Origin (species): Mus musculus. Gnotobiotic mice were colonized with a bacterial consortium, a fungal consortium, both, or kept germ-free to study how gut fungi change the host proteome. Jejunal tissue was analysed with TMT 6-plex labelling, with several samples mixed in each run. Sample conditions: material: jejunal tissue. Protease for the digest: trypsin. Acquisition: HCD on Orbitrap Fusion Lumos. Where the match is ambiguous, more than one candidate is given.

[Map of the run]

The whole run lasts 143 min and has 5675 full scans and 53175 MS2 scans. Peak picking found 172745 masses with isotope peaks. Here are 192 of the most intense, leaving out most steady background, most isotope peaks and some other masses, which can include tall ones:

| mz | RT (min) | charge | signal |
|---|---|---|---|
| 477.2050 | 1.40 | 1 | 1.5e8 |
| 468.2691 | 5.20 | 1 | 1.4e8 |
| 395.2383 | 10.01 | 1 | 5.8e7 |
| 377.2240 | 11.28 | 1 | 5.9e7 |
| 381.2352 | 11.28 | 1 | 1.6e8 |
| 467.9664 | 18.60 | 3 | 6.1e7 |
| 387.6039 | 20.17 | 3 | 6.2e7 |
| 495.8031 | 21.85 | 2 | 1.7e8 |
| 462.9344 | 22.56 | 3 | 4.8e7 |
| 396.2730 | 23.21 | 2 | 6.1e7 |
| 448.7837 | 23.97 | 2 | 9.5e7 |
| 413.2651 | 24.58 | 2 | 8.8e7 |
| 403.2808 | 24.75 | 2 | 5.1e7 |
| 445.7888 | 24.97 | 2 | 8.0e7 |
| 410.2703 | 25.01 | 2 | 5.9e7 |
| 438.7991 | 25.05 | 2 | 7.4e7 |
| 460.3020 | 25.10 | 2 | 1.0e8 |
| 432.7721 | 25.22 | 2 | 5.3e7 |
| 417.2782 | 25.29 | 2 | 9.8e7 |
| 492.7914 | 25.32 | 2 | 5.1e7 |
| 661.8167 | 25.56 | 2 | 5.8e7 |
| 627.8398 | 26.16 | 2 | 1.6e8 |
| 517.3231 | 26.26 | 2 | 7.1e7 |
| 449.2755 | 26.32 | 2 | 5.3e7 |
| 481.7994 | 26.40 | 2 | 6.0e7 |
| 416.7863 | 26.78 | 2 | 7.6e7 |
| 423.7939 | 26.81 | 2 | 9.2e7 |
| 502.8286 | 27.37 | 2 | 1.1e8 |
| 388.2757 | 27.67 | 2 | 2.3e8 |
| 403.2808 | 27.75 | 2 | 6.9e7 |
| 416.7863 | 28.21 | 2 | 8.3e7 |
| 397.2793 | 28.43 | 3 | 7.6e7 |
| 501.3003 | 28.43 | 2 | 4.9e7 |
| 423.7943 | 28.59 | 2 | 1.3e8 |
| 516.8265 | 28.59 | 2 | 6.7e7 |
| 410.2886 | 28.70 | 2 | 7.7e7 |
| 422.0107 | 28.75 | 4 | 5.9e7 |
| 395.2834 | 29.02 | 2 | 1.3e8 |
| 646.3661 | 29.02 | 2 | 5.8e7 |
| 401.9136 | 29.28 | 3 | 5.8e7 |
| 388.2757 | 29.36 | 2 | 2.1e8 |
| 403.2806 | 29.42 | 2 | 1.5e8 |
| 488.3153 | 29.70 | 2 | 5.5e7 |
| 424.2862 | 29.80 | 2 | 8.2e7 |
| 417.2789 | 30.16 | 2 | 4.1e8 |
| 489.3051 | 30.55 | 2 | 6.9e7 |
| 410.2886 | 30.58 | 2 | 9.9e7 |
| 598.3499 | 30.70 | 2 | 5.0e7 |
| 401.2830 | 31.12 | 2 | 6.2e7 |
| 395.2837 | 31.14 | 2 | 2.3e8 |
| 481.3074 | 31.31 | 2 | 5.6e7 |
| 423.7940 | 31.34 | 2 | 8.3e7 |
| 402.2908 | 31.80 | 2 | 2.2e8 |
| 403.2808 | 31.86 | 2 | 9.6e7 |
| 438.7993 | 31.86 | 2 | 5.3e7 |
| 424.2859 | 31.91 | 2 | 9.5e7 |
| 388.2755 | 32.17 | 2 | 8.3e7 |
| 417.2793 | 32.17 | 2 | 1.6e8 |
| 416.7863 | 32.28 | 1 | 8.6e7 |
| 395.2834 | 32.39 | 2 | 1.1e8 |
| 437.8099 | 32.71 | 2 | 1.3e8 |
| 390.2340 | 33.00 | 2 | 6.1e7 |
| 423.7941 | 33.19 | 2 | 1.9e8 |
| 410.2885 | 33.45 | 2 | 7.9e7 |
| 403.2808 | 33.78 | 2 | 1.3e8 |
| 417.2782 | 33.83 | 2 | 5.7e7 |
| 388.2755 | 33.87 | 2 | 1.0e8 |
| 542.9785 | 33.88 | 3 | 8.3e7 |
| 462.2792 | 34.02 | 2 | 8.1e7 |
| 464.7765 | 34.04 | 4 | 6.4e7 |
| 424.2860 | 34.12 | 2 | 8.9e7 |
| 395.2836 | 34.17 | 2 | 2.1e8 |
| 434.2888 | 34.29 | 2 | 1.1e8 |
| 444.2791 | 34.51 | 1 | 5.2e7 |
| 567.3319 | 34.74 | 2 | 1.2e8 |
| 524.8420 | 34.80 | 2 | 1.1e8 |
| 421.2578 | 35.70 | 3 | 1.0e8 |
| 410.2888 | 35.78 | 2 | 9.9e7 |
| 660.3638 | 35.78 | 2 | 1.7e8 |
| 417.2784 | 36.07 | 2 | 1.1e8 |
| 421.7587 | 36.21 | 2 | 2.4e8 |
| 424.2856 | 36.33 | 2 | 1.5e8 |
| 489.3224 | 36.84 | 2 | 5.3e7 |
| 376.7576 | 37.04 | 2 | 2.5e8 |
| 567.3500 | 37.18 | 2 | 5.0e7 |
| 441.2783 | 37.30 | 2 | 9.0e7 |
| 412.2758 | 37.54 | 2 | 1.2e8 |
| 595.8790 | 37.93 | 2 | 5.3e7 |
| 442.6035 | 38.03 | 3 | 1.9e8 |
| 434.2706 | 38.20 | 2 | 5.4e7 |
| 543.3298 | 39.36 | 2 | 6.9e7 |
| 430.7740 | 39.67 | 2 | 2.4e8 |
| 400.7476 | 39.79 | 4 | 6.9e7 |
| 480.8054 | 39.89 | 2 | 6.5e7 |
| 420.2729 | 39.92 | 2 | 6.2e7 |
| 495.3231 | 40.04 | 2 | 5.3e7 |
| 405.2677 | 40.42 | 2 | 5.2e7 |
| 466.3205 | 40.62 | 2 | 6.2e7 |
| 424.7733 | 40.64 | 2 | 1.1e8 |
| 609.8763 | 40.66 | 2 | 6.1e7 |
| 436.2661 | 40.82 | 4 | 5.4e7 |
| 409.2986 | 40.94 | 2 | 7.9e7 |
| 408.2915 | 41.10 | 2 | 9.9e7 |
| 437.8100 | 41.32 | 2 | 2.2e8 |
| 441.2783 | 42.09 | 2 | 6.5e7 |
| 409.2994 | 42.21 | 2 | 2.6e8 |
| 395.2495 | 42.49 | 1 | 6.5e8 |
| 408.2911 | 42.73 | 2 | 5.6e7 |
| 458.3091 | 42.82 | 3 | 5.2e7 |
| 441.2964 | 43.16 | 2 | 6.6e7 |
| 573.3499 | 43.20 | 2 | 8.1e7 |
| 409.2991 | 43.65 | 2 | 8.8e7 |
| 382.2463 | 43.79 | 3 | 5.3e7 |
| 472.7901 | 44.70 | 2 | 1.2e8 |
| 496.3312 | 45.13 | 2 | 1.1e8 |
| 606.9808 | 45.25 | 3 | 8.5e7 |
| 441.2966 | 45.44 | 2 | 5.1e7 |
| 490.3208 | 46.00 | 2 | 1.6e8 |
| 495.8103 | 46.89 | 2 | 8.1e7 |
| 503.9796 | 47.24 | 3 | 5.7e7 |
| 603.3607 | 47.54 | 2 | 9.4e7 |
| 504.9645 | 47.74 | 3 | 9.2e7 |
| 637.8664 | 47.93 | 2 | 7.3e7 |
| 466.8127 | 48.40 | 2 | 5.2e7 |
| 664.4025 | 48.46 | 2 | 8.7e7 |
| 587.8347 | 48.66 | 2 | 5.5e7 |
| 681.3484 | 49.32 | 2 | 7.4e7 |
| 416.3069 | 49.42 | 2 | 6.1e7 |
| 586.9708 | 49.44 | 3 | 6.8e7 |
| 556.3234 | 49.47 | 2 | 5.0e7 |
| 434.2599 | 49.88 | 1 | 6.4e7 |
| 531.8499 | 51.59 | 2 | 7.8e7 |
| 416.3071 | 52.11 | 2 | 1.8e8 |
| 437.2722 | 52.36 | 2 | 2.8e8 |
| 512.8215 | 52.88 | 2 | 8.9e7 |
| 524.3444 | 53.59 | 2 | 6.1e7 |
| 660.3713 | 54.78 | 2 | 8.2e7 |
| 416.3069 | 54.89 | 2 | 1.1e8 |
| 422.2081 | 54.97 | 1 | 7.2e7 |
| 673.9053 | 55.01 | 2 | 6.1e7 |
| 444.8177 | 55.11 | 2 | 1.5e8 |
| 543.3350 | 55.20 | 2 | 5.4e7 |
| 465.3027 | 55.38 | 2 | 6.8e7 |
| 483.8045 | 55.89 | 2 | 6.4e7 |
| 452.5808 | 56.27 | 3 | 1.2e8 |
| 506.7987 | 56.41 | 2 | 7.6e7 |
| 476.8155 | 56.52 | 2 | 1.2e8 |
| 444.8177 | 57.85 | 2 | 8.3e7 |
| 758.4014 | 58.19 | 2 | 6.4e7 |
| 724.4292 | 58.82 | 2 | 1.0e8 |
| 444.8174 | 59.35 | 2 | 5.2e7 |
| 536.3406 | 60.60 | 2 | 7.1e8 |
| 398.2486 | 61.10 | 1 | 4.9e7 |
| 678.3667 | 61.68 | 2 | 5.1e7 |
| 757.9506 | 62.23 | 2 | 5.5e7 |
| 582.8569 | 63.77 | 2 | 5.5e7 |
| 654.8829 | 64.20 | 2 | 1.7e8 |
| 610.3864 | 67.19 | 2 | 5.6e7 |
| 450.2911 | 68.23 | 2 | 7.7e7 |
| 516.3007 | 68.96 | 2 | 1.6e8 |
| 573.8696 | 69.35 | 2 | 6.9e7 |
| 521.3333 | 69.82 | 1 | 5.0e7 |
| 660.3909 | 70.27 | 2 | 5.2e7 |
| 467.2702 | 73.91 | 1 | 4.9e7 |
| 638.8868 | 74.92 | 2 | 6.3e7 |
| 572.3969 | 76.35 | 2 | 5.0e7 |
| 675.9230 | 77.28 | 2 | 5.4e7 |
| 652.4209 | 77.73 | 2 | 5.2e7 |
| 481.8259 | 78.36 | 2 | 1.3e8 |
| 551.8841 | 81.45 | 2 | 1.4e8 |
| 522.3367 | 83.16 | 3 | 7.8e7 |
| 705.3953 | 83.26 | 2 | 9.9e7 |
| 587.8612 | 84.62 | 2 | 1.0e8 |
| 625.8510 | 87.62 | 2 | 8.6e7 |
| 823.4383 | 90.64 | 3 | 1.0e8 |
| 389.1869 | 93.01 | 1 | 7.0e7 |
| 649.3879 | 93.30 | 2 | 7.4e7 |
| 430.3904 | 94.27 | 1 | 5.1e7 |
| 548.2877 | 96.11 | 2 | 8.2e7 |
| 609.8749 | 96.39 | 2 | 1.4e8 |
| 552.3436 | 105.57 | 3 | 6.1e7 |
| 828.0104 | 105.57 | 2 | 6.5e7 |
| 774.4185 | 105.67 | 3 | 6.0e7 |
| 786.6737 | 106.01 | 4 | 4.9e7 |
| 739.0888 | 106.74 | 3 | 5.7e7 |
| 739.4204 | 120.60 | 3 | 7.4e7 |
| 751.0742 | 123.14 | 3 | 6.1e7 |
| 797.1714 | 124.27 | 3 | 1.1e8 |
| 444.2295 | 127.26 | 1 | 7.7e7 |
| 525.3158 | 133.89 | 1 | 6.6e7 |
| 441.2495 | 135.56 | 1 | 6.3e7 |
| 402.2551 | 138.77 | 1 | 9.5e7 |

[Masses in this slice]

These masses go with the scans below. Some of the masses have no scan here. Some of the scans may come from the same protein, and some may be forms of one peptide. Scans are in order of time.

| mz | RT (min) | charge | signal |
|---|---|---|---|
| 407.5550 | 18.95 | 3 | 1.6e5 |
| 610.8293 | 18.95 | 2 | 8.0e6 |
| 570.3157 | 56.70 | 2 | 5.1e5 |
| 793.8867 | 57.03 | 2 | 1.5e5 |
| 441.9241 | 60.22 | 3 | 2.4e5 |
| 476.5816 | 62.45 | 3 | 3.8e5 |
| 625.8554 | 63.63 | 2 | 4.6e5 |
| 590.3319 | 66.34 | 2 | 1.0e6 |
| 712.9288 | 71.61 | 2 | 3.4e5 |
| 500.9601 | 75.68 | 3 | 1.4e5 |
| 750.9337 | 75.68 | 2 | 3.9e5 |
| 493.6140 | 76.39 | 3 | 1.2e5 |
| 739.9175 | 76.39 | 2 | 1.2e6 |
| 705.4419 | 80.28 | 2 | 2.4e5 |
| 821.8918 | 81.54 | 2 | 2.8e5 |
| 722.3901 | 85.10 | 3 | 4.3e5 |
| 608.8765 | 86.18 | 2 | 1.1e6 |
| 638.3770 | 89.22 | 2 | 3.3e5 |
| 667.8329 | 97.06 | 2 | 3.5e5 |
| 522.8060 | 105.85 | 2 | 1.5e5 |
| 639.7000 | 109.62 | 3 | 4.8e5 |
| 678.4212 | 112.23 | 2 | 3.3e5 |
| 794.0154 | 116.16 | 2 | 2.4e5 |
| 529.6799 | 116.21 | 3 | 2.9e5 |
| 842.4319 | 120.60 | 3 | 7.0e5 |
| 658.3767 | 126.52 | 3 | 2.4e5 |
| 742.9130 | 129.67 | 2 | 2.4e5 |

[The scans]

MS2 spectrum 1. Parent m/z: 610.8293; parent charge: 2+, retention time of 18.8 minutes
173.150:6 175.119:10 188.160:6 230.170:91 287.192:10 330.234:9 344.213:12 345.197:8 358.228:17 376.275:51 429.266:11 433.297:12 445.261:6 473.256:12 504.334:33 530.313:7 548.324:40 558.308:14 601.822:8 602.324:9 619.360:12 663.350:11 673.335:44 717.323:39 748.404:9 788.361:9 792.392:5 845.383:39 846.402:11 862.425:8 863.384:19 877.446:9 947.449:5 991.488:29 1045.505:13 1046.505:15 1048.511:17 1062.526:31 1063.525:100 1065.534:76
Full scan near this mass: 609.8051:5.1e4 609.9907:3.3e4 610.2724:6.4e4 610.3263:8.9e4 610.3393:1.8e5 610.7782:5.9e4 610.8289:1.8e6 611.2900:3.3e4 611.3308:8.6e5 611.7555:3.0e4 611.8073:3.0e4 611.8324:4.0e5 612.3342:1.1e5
Best match: [+229.1629]-GAAEDGDK[+229.1629] (prob. 0.99)
From: B-cell receptor-associated protein 31 (Bcap31, Q61335)
Identified fragments: tag ion = 230.170; b1 = 287.192; a2 = 330.234; b2 = 358.228; y1 = 376.275; b3 = 429.266; y3-H2O = 530.313; y3 = 548.324; b4 = 558.308; prec-H2O++ = 601.822; prec-H2O++ iso1 = 602.324; y4 = 663.350; b5 = 673.335; y5 = 792.392; b7 = 845.383; y6-NH3 = 846.402

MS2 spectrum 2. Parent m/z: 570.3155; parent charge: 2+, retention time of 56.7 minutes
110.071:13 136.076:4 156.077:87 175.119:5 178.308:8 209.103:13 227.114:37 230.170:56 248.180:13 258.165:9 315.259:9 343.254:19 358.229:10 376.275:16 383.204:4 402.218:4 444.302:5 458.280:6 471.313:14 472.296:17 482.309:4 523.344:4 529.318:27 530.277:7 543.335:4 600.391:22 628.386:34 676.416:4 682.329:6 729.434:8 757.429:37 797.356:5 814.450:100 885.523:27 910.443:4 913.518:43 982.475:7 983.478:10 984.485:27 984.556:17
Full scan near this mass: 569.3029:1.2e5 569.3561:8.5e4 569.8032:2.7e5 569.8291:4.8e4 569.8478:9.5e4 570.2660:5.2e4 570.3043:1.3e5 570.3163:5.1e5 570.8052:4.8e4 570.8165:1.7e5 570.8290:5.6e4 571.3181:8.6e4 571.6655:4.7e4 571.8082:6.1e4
Best match: [+229.1629]-LEGVEGVAH (prob. 0.99)
From: Cytoplasmic dynein 1 heavy chain 1 (Dync1h1, Q9JHU4)
Identified fragments: imm(H) = 110.071; y1 = 156.077; y2-H2O = 209.103; y2 = 227.114; tag ion = 230.170; a1 = 315.259; b1 = 343.254; y4 = 383.204; a2 = 444.302; b2 = 472.296; b3 = 529.318; a4 = 600.391; b4 = 628.386; a5 = 729.434; b5 = 757.429; b6 = 814.450; a7 = 885.523; b7 = 913.518; b8 = 984.556

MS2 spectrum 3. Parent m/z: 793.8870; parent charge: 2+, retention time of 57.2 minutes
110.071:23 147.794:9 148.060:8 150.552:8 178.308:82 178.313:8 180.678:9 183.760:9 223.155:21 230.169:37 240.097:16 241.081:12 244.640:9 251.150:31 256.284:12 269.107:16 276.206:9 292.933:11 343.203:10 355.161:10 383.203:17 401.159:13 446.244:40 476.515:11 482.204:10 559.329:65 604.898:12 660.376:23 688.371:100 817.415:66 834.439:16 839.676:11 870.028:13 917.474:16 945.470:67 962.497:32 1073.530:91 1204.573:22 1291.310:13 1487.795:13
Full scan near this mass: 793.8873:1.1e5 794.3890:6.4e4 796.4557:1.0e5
Best match: [+229.1629]-SELEEQQMHLN (prob. 0.99)
From: Cytoplasmic dynein 1 heavy chain 1 (Dync1h1, Q9JHU4)
Identified fragments: imm(H) = 110.071; int(HL-CO) = 223.155; tag ion = 230.169; int(HL) = 251.150; int(MH) = 269.107; y3 = 383.203; b2 = 446.244; b3 = 559.329; a4 = 660.376; b4 = 688.371; b5 = 817.415; a6 = 917.474; b6 = 945.470; b7 = 1073.530; b8 = 1204.573

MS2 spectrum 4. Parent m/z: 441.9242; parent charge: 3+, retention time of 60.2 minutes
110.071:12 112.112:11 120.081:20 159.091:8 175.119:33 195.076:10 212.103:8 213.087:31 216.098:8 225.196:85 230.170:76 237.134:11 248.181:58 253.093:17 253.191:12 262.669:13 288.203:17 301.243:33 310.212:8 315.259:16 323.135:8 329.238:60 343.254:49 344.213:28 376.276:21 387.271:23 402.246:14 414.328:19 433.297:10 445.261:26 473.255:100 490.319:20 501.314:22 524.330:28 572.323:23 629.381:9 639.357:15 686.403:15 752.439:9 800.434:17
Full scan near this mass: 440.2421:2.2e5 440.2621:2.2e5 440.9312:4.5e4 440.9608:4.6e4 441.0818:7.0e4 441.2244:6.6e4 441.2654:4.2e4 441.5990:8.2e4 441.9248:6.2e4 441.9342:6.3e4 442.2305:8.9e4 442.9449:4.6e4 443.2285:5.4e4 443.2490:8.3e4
Best match: [+229.1629]-NEVLDHVLR (prob. 0.99)
From: Cytoplasmic dynein 1 heavy chain 1 (Dync1h1, Q9JHU4)
Identified fragments: imm(H) = 110.071; y1 = 175.119; tag ion = 230.170; y4++ = 262.669; y2 = 288.203; b1 = 344.213; y3 = 387.271; a2 = 445.261; b2 = 473.255; y4 = 524.330; b3 = 572.323; y5 = 639.357; y6 = 752.439; b5 = 800.434

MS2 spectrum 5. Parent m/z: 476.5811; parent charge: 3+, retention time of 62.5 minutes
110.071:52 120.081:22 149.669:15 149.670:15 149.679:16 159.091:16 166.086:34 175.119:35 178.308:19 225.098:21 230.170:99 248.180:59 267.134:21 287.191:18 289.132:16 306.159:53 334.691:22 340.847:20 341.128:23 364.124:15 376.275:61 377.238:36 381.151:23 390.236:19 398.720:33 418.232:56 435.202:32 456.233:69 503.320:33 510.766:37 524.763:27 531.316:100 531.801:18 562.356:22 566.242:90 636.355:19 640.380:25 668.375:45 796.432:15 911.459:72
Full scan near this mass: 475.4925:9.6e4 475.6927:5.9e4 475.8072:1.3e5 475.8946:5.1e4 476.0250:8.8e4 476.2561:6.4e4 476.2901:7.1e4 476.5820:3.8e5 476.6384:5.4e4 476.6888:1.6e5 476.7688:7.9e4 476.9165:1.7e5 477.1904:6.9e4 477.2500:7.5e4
Best match: [+229.1629]-GMLHQDHITF (prob. 0.99)
From: Cytoplasmic dynein 1 heavy chain 1 (Dync1h1, Q9JHU4)
Identified fragments: imm(H) = 110.071; imm(F) = 120.081; y1 = 166.086; tag ion = 230.170; y2 = 267.134; b1 = 287.191; b4++ = 334.691; int(HQD) = 381.151; a2 = 390.236; b5++ = 398.720; b2 = 418.232; b6++ = 456.233; a3 = 503.320; b7++ = 524.763; b3 = 531.316; a4 = 640.380; b4 = 668.375; b5 = 796.432; b6 = 911.459

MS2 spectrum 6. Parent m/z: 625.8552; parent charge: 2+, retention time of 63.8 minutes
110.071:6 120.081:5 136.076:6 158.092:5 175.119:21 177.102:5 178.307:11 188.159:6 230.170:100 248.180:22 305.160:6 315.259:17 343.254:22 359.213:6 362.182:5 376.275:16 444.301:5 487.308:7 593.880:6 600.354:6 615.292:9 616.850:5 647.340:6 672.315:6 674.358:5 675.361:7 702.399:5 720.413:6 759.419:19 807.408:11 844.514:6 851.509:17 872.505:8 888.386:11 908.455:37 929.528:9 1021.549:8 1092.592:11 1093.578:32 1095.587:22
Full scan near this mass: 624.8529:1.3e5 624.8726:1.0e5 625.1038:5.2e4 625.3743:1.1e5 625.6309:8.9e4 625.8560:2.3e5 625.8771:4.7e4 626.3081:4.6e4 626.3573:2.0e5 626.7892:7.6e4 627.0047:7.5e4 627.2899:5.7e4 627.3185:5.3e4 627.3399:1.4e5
Best match: [+229.1629]-ITGGGSGIGFR (prob. 0.99)
From: Peroxisomal 2,4-dienoyl-CoA reductase [(3E)-enoyl-CoA-producing] (Decr2, Q9WV68)
Identified fragments: imm(F) = 120.081; y1-NH3 = 158.092; y1 = 175.119; tag ion = 230.170; y2-NH3 = 305.160; a1 = 315.259; b1 = 343.254; y3-NH3 = 362.182; b2 = 444.301; prec-H2O++ = 616.850; y7-H2O = 675.361; b6 = 702.399; b7 = 759.419; y9 = 807.408; a8 = 844.514; b8 = 872.505; y10 = 908.455; b9 = 929.528

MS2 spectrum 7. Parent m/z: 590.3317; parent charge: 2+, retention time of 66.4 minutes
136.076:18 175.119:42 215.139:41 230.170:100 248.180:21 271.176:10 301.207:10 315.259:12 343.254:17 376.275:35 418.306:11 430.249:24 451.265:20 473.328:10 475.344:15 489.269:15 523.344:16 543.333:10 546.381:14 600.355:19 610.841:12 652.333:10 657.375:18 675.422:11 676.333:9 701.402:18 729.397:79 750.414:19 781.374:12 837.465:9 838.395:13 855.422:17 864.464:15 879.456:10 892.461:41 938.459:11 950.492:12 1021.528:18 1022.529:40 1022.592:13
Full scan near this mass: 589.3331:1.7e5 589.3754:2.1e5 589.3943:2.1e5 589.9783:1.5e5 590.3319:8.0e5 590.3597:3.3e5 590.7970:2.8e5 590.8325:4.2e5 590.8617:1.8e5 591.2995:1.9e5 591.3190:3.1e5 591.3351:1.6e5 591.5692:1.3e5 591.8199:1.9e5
Best match: [+229.1629]-AELGEYIR (prob. 0.99)
From: Cytoplasmic dynein 1 heavy chain 1 (Dync1h1, Q9JHU4)
Identified fragments: imm(Y) = 136.076; y1 = 175.119; tag ion = 230.170; y2-NH3 = 271.176; b1 = 301.207; b2 = 430.249; y3 = 451.265; b3 = 543.333; b4 = 600.355; a5 = 701.402; b5 = 729.397; y6 = 750.414; a6 = 864.464; y7 = 879.456; b6 = 892.461

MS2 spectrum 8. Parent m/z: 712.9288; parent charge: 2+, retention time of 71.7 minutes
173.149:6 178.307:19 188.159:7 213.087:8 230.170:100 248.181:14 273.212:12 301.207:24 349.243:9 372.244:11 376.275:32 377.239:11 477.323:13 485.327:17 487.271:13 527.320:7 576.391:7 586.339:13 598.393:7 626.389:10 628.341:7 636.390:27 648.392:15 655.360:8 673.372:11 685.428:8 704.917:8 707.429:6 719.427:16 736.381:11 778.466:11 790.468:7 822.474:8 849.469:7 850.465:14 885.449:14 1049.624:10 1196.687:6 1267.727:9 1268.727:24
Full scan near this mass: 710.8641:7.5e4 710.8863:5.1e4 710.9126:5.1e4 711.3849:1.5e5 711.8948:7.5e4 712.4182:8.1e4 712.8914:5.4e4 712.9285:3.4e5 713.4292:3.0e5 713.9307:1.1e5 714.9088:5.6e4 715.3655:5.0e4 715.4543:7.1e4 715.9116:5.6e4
Best match: [+229.1629]-FTSNGLVTK[+229.1629] (prob. 0.99)
From: Cytoplasmic dynein 1 heavy chain 1 (Dync1h1, Q9JHU4)
Identified fragments: tag ion = 230.170; a1 = 349.243; y1 = 376.275; b1 = 377.239; y2 = 477.323; y3 = 576.391; b5 = 736.381; b6 = 849.469

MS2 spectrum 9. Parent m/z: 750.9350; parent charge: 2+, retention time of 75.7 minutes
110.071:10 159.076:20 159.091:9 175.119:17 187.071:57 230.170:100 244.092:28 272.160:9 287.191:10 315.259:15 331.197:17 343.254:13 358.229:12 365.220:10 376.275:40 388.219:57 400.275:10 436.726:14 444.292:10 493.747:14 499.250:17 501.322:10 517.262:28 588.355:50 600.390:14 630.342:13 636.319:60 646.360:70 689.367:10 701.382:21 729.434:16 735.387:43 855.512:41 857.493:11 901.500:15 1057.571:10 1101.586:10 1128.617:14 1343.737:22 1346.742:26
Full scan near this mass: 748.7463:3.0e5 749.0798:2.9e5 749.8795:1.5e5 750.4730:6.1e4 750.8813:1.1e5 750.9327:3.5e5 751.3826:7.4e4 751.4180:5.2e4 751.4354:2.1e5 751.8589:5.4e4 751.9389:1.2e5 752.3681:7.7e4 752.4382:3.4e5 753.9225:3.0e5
Best match: [+229.1629]-GLTVEQAEAVVR (prob. 0.90)
From: Cytoplasmic dynein 1 heavy chain 1 (Dync1h1, Q9JHU4)
Identified fragments: y1 = 175.119; tag ion = 230.170; b1 = 287.191; b2 = 400.275; y4 = 444.292; b3 = 501.322; b4 = 600.390; b5 = 729.434; b6 = 857.493; b8 = 1057.571; y10 = 1101.586; b9 = 1128.617

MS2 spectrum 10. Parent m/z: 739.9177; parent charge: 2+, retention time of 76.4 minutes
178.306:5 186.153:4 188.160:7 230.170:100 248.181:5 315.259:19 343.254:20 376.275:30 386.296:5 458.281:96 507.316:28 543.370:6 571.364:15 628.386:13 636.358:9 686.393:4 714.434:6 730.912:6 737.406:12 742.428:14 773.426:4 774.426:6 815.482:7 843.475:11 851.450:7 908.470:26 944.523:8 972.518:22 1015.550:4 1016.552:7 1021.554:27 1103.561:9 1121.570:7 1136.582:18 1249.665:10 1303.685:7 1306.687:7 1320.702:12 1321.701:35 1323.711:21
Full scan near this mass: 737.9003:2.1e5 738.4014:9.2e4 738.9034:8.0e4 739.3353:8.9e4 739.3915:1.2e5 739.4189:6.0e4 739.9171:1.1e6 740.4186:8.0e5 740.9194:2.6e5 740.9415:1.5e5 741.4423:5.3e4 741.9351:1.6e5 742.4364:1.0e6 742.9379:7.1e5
Best match: [+229.1629]-LDIGNTEMK[+229.1629] (prob. 0.99)
From: B-cell receptor-associated protein 31 (Bcap31, Q61335)
Identified fragments: tag ion = 230.170; a1 = 315.259; b1 = 343.254; y1 = 376.275; b2 = 458.281; y2 = 507.316; a3 = 543.370; b3 = 571.364; b4 = 628.386; y3 = 636.358; a5 = 714.434; prec-H2O++ = 730.912; y4 = 737.406; b5 = 742.428; a6 = 815.482; b6 = 843.475; y5 = 851.450; y6 = 908.470; a7 = 944.523; b7 = 972.518; y7 = 1021.554; b8 = 1103.561; y8 = 1136.582

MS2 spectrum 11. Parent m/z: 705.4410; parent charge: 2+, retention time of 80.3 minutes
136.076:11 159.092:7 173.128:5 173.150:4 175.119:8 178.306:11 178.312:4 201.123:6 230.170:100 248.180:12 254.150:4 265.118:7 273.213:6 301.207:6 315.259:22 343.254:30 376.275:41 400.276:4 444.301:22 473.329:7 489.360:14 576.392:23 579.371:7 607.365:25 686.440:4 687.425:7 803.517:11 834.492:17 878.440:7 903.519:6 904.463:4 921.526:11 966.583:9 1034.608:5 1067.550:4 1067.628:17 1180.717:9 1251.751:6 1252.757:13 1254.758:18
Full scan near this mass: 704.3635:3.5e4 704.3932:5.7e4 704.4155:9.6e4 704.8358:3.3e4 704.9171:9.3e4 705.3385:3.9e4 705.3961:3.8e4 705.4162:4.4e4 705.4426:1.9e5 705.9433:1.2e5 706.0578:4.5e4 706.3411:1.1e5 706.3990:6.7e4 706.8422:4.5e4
Best match: [+229.1629]-ITYVQSLK[+229.1629] (prob. 0.99)
From: Cytoplasmic dynein 1 heavy chain 1 (Dync1h1, Q9JHU4)
Identified fragments: imm(Y) = 136.076; int(SL-CO) = 173.128; int(SL) = 201.123; tag ion = 230.170; int(TY) = 265.118; a1 = 315.259; b1 = 343.254; y1 = 376.275; b2 = 444.301; y2 = 489.360; y3 = 576.392; a3 = 579.371; b3 = 607.365; y4-H2O = 686.440; y4-NH3 = 687.425; y5 = 803.517; b5 = 834.492; b6-H2O = 903.519; b6 = 921.526; y6 = 966.583; b7 = 1034.608; y7 = 1067.628

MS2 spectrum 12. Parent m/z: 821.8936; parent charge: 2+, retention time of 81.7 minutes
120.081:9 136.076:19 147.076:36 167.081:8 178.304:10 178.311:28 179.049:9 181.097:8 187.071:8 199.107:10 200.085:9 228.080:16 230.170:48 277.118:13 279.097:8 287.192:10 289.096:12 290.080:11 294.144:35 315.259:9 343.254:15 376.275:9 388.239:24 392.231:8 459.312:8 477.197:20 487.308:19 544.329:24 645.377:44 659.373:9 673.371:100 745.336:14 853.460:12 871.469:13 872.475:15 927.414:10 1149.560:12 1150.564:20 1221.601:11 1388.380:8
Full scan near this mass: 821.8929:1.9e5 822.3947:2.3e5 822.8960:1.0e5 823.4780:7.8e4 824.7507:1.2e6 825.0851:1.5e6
Best match: [+229.1629]-GTVGEPTYDAEFQ (prob. 0.99)
From: Cytoplasmic dynein 1 heavy chain 1 (Dync1h1, Q9JHU4)
Identified fragments: imm(F) = 120.081; imm(Y) = 136.076; y1 = 147.076; int(PT-H2O) = 181.097; int(GE) = 187.071; int(PT) = 199.107; tag ion = 230.170; y2-NH3 = 277.118; int(YD) = 279.097; b1 = 287.192; y2 = 294.144; b2 = 388.239; a3 = 459.312; y4-NH3 = 477.197; b3 = 487.308; b4 = 544.329; a5 = 645.377; b5 = 673.371; b7-H2O = 853.460; b7 = 871.469; b9 = 1149.560

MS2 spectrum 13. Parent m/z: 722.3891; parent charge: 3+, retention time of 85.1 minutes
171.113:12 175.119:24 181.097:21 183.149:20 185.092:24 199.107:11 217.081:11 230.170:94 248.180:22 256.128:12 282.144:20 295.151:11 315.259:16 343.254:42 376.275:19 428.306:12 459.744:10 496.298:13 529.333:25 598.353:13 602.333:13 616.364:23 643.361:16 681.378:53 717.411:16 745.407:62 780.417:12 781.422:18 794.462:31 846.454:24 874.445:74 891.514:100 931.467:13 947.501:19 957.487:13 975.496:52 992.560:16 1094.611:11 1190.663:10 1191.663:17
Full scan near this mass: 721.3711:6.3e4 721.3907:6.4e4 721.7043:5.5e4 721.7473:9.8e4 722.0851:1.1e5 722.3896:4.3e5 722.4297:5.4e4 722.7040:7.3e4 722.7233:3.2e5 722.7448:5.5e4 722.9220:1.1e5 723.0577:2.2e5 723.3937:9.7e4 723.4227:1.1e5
Best match: [+229.1629]-LWSEETPTTPIGQAIHR (prob. 0.99)
From: Cytoplasmic dynein 1 heavy chain 1 (Dync1h1, Q9JHU4)
Identified fragments: int(IG) = 171.113; y1 = 175.119; int(TP-H2O) = 181.097; int(TP) = 199.107; int(SE) = 217.081; tag ion = 230.170; y2-NH3 = 295.151; a1 = 315.259; b1 = 343.254; y4 = 496.298; b2 = 529.333; b3-H2O = 598.353; b3 = 616.364; y6 = 681.378; a4 = 717.411; b4 = 745.407; y7 = 794.462; a5 = 846.454; b5 = 874.445; y8 = 891.514; a6 = 947.501; b6-H2O = 957.487; b6 = 975.496; y9 = 992.560; y11 = 1190.663

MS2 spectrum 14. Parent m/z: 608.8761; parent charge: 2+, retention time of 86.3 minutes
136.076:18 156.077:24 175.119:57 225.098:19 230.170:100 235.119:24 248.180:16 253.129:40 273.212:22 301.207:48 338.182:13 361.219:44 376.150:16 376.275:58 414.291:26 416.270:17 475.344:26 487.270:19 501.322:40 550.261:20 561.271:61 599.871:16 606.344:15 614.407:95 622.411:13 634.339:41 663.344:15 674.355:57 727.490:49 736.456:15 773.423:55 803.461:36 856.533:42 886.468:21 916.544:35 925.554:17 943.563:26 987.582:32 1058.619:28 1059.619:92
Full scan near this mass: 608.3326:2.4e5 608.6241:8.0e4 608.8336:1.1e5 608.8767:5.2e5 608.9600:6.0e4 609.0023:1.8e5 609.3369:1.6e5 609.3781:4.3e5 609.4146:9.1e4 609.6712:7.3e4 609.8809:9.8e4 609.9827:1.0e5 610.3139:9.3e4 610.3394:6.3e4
Best match: [+229.1629]-AISLIESVR (prob. 0.99)
From: Cytoplasmic dynein 1 heavy chain 1 (Dync1h1, Q9JHU4)
Identified fragments: y1 = 175.119; tag ion = 230.170; a1 = 273.212; b1 = 301.207; y3 = 361.219; b2 = 414.291; b3 = 501.322; prec-H2O++ = 599.871; b4 = 614.407; b5 = 727.490; y7 = 803.461; b6 = 856.533; y8 = 916.544; b7-H2O = 925.554; b7 = 943.563

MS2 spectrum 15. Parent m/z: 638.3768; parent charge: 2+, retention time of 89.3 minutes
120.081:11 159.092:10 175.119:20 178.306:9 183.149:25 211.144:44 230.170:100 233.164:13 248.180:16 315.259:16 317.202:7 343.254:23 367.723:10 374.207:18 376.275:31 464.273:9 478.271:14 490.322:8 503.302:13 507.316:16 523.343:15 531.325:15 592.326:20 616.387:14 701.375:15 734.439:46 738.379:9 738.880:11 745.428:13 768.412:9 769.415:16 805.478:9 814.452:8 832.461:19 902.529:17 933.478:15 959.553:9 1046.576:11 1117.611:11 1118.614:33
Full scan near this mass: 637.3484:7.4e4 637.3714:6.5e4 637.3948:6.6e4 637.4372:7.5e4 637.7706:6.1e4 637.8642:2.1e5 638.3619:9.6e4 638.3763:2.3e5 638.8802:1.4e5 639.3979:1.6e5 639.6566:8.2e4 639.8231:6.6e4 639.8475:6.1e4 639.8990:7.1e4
Best match: [+229.1629]-SSVLESLVGR (prob. 0.99)
From: Dynamin-1-like protein (Dnm1l, Q8K1M6)
Identified fragments: y1 = 175.119; tag ion = 230.170; b1 = 317.202; b3 = 503.302; y5 = 531.325; b4 = 616.387; b5 = 745.428; b6-H2O = 814.452; b6 = 832.461; y9 = 959.553

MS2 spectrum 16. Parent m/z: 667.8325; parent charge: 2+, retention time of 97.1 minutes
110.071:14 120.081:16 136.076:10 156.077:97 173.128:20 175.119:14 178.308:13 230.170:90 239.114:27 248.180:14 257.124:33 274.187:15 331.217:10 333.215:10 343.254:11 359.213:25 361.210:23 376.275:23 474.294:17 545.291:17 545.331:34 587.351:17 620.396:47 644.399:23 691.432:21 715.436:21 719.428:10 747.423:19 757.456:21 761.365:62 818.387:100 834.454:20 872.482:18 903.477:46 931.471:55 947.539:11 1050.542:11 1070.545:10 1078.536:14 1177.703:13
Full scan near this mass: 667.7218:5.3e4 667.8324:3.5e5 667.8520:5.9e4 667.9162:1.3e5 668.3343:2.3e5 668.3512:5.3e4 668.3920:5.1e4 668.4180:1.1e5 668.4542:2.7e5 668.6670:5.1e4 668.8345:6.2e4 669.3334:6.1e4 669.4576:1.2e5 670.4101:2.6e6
Best match: [+229.1629]-EWTDGLFTH (prob. 0.99)
From: Cytoplasmic dynein 1 heavy chain 1 (Dync1h1, Q9JHU4)
Identified fragments: imm(H) = 110.071; imm(F) = 120.081; y1 = 156.077; tag ion = 230.170; y2-H2O = 239.114; y2 = 257.124; a1 = 331.217; b1 = 359.213; b2 = 545.291; b4 = 761.365; b5 = 818.387; a6 = 903.477; b6 = 931.471; a7 = 1050.542; b7 = 1078.536

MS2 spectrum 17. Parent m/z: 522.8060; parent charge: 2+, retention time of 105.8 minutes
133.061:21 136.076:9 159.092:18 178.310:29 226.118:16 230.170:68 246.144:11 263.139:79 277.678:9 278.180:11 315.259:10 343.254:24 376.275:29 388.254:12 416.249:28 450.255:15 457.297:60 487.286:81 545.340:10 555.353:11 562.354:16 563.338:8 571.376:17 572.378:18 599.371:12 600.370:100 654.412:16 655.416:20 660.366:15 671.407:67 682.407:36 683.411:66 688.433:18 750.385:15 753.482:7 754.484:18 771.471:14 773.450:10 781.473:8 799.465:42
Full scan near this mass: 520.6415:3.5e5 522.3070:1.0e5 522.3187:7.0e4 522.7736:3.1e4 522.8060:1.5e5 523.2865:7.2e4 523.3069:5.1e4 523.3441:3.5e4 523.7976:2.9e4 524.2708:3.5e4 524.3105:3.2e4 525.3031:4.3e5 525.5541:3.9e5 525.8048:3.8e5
Best match: [+229.1629]-WAIAQLN (prob. 0.99)
From: Cytoplasmic dynein 1 heavy chain 1 (Dync1h1, Q9JHU4)
Identified fragments: y1 = 133.061; imm(W) = 159.092; tag ion = 230.170; y2 = 246.144; a1 = 388.254; b1 = 416.249; b2 = 487.286; a3 = 572.378; b3 = 600.370; b4 = 671.407; a5 = 771.471; b5 = 799.465

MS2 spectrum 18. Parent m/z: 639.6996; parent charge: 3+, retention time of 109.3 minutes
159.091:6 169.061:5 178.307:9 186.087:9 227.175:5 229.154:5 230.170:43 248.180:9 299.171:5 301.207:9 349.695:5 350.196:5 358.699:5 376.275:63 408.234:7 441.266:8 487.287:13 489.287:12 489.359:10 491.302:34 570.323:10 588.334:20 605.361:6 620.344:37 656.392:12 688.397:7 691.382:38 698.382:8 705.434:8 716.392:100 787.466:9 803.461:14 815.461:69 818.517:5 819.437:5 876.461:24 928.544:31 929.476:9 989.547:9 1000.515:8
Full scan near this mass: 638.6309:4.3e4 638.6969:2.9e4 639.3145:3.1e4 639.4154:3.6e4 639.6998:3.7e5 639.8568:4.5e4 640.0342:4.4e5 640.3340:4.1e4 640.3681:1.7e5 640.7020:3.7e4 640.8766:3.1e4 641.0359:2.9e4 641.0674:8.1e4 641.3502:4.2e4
Best match: [+229.1629]-AWTQVLLGQAEDK[+229.1629] (prob. 0.99)
From: Cytoplasmic dynein 1 heavy chain 1 (Dync1h1, Q9JHU4)
Identified fragments: imm(W) = 159.091; int(GQ) = 186.087; int(LL) = 227.175; tag ion = 230.170; int(LGQ) = 299.171; b1 = 301.207; y1 = 376.275; b2 = 487.287; y2 = 491.302; b3-H2O = 570.323; b3 = 588.334; y3 = 620.344; a4 = 688.397; y4 = 691.382; b4-H2O = 698.382; b4 = 716.392; a5 = 787.466; b5 = 815.461; y5 = 819.437; y6 = 876.461; b6 = 928.544; y7 = 989.547

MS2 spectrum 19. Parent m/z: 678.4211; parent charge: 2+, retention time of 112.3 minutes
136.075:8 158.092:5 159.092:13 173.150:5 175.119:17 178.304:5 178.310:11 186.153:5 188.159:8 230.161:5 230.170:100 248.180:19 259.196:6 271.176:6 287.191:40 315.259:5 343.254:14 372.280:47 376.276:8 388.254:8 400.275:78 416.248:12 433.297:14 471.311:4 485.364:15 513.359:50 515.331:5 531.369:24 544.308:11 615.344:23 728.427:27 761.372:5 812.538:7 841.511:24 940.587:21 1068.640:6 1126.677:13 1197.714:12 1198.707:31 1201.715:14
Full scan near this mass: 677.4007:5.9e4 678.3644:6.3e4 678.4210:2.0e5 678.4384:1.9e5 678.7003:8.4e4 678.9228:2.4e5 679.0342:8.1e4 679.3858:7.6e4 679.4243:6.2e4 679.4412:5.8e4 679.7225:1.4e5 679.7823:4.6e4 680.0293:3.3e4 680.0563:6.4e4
Best match: [+229.1629]-WQALLVQIR (prob. 0.99)
From: Cytoplasmic dynein 1 heavy chain 1 (Dync1h1, Q9JHU4)
Identified fragments: y1-NH3 = 158.092; imm(W) = 159.092; y1 = 175.119; tag ion = 230.170; y2-NH3 = 271.176; a1 = 388.254; b1 = 416.248; y4 = 515.331; b2 = 544.308; b3 = 615.344; b4 = 728.427; y7 = 812.538; b5 = 841.511; b6 = 940.587; b7 = 1068.640

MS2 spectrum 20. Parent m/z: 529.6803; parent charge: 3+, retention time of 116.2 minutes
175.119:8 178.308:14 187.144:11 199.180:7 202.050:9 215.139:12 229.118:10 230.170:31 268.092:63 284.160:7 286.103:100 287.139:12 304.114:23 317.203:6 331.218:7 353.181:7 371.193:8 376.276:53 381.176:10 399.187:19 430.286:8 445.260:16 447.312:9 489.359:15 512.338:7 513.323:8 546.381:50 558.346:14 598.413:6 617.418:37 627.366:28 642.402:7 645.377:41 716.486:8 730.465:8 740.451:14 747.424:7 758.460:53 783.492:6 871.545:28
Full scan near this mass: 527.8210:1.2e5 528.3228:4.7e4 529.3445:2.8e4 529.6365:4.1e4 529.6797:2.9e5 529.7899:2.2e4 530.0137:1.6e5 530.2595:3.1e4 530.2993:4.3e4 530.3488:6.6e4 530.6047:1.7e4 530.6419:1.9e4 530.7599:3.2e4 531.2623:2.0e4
Best match: [+229.1629]-NTISLLVAGLK[+229.1629] (prob. 0.98)
From: Cytoplasmic dynein 1 heavy chain 1 (Dync1h1, Q9JHU4)
Identified fragments: int(TI-CO) = 187.144; int(TI) = 215.139; tag ion = 230.170; y1 = 376.276; b2 = 445.260; y2 = 489.359; y3 = 546.381; b3 = 558.346; y4 = 617.418; b4-H2O = 627.366; b4 = 645.377; y5 = 716.486; a5 = 730.465; b5-H2O = 740.451; b5 = 758.460; b6 = 871.545

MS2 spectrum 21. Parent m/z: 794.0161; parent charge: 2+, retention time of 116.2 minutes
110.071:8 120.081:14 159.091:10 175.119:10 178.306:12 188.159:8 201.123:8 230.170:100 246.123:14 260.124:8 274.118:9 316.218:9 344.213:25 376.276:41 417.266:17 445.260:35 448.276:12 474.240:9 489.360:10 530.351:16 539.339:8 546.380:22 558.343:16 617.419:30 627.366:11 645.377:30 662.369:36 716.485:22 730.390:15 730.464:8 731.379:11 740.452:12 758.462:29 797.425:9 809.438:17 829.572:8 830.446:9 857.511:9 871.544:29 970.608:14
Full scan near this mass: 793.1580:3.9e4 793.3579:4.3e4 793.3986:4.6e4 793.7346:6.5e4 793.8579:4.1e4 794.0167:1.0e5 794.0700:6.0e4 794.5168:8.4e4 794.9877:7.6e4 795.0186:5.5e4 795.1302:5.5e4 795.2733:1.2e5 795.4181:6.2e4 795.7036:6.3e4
The same neutral mass as scan 20, in a different charge state and at about the same time. Shared peaks include scan 20's b4, b5, b6, y1, y2, y3, y4 and y5.
Best match: [+229.1629]-NTISLLVAGLK[+229.1629] (prob. 0.99)
From: Cytoplasmic dynein 1 heavy chain 1 (Dync1h1, Q9JHU4)
Identified fragments: int(IS) = 201.123; tag ion = 230.170; a1 = 316.218; b1 = 344.213; y1 = 376.276; a2 = 417.266; b2 = 445.260; y2 = 489.360; a3 = 530.351; y3 = 546.380; b3 = 558.343; y4 = 617.419; b4-H2O = 627.366; b4 = 645.377; y5 = 716.485; a5 = 730.464; b5-H2O = 740.452; b5 = 758.462; y6 = 829.572; b6 = 871.544; b7 = 970.608

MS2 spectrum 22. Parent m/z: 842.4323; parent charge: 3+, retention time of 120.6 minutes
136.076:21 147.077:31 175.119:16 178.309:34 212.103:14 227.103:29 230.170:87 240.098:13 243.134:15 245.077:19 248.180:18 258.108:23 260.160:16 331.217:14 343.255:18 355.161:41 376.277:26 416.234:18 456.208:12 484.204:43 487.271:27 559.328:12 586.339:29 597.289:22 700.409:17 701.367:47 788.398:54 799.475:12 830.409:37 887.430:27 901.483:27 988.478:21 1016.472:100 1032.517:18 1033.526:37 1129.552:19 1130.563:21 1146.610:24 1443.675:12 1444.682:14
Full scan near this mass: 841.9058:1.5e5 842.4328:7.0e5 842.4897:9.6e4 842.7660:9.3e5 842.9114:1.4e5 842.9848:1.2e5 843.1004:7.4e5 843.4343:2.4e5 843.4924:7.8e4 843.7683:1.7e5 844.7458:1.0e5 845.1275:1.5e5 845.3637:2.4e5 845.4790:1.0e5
Best match: [+229.1629]-GEAVDEGEIAENLPEQEILIQ (prob. 0.99)
From: Cytoplasmic dynein 1 heavy chain 1 (Dync1h1, Q9JHU4)
Identified fragments: y1 = 147.077; tag ion = 230.170; y2-NH3 = 243.134; y2 = 260.160; int(PEQ) = 355.161; b2 = 416.234; int(PEQE) = 484.204; b3 = 487.271; b4 = 586.339; int(PEQEI) = 597.289; b5 = 701.367; b6 = 830.409; b7 = 887.430; a8 = 988.478; b8 = 1016.472; b9 = 1129.552; b9 iso1 = 1130.563; b12 = 1443.675; b12 iso1 = 1444.682

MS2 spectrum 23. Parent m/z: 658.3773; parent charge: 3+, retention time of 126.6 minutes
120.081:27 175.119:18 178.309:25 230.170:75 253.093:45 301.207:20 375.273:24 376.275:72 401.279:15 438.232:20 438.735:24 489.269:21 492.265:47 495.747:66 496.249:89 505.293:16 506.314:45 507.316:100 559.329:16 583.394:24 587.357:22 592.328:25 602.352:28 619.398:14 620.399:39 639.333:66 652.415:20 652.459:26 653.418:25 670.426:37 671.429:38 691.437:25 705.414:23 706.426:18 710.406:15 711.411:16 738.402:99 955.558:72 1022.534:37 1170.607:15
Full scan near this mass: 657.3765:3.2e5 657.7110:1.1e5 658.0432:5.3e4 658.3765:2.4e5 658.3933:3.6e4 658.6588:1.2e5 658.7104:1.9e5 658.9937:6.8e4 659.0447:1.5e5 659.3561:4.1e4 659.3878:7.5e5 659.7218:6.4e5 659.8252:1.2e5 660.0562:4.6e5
Best match: [+229.1629]-FQSISTEFLALMK[+229.1629] (prob. 0.99)
From: Cytoplasmic dynein 1 heavy chain 1 (Dync1h1, Q9JHU4)
Identified fragments: imm(F) = 120.081; tag ion = 230.170; y1 = 376.275; b2 = 505.293; y2 = 507.316; b3 = 592.328; y3 = 620.399; y4 = 691.437; b4 = 705.414; b7 = 1022.534

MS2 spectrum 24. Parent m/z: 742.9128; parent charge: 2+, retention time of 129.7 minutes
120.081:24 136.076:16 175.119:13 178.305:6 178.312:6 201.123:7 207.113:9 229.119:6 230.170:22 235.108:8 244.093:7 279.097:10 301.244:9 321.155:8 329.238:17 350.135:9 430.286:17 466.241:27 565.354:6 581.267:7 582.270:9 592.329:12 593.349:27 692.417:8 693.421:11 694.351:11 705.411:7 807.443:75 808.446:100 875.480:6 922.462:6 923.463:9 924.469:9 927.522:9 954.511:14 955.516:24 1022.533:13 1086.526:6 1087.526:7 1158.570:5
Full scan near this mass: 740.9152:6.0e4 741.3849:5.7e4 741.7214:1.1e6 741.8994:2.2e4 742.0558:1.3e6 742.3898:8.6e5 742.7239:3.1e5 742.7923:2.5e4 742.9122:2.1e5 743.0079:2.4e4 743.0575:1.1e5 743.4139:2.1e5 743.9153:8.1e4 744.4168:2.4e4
Best match: [+229.1629]-FQSISTEFLAL (prob. 0.35); or none of these (prob. 0.65)
From: Cytoplasmic dynein 1 heavy chain 1 (Dync1h1, Q9JHU4), if the peptide is right
Identified fragments: imm(F) = 120.081; tag ion = 230.170; b3 = 592.329; b4 = 705.411; b6-H2O = 875.480; b7 = 1022.533

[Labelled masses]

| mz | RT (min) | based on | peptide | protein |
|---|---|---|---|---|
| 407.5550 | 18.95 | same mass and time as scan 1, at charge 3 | [+229.1629]-GAAEDGDK[+229.1629] | Bcap31 |
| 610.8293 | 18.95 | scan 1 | [+229.1629]-GAAEDGDK[+229.1629] | Bcap31 |
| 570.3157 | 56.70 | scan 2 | [+229.1629]-LEGVEGVAH | Dync1h1 |
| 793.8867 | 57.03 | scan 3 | [+229.1629]-SELEEQQMHLN | Dync1h1 |
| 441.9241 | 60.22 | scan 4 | [+229.1629]-NEVLDHVLR | Dync1h1 |
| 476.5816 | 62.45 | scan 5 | [+229.1629]-GMLHQDHITF | Dync1h1 |
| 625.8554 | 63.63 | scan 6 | [+229.1629]-ITGGGSGIGFR | Decr2 |
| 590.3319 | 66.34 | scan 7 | [+229.1629]-AELGEYIR | Dync1h1 |
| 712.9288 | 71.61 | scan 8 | [+229.1629]-FTSNGLVTK[+229.1629] | Dync1h1 |
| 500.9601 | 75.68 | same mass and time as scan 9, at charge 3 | [+229.1629]-GLTVEQAEAVVR | Dync1h1 |
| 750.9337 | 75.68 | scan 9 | [+229.1629]-GLTVEQAEAVVR | Dync1h1 |
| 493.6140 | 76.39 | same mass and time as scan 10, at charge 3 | [+229.1629]-LDIGNTEMK[+229.1629] | Bcap31 |
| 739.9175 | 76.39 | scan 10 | [+229.1629]-LDIGNTEMK[+229.1629] | Bcap31 |
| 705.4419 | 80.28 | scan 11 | [+229.1629]-ITYVQSLK[+229.1629] | Dync1h1 |
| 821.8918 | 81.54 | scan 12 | [+229.1629]-GTVGEPTYDAEFQ | Dync1h1 |
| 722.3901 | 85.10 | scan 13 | [+229.1629]-LWSEETPTTPIGQAIHR | Dync1h1 |
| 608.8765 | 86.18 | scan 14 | [+229.1629]-AISLIESVR | Dync1h1 |
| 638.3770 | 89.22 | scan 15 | [+229.1629]-SSVLESLVGR | Dnm1l |
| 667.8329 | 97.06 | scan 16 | [+229.1629]-EWTDGLFTH | Dync1h1 |
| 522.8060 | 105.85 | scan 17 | [+229.1629]-WAIAQLN | Dync1h1 |
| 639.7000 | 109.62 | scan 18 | [+229.1629]-AWTQVLLGQAEDK[+229.1629] | Dync1h1 |
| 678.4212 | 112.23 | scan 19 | [+229.1629]-WQALLVQIR | Dync1h1 |
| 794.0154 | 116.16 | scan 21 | [+229.1629]-NTISLLVAGLK[+229.1629] | Dync1h1 |
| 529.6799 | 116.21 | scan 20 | [+229.1629]-NTISLLVAGLK[+229.1629] | Dync1h1 |
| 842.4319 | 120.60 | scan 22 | [+229.1629]-GEAVDEGEIAENLPEQEILIQ | Dync1h1 |
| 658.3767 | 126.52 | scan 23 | [+229.1629]-FQSISTEFLALMK[+229.1629] | Dync1h1 |
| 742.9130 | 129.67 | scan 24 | [+229.1629]-FQSISTEFLAL (only a guess) | Dync1h1, if the peptide is right |

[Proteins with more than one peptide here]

- Scans 1 and 10: 2 peptides of B-cell receptor-associated protein 31 (Bcap31, Q61335). These scans cover residues 160-176 of its 245 residues.
- Scans 2, 3, 4, 5, 7, 8, 9, 11, 12, 13, 14, 16, 17, 18, 19, 20, 21, 22 and 23: 18 peptides of Cytoplasmic dynein 1 heavy chain 1 (Dync1h1, Q9JHU4). These scans cover residues 776-784, 797-807, 919-931, 1077-1085, 1168-1175, 1566-1578, 2117-2137, 2242-2250, 2272-2280, 2425-2433, 2510-2517, 2911-2919, 3190-3200, 3393-3399, 3872-3881, 3892-3904, 3924-3935 and 3971-3987 of its 4644 residues. Scan 24 may belong here too.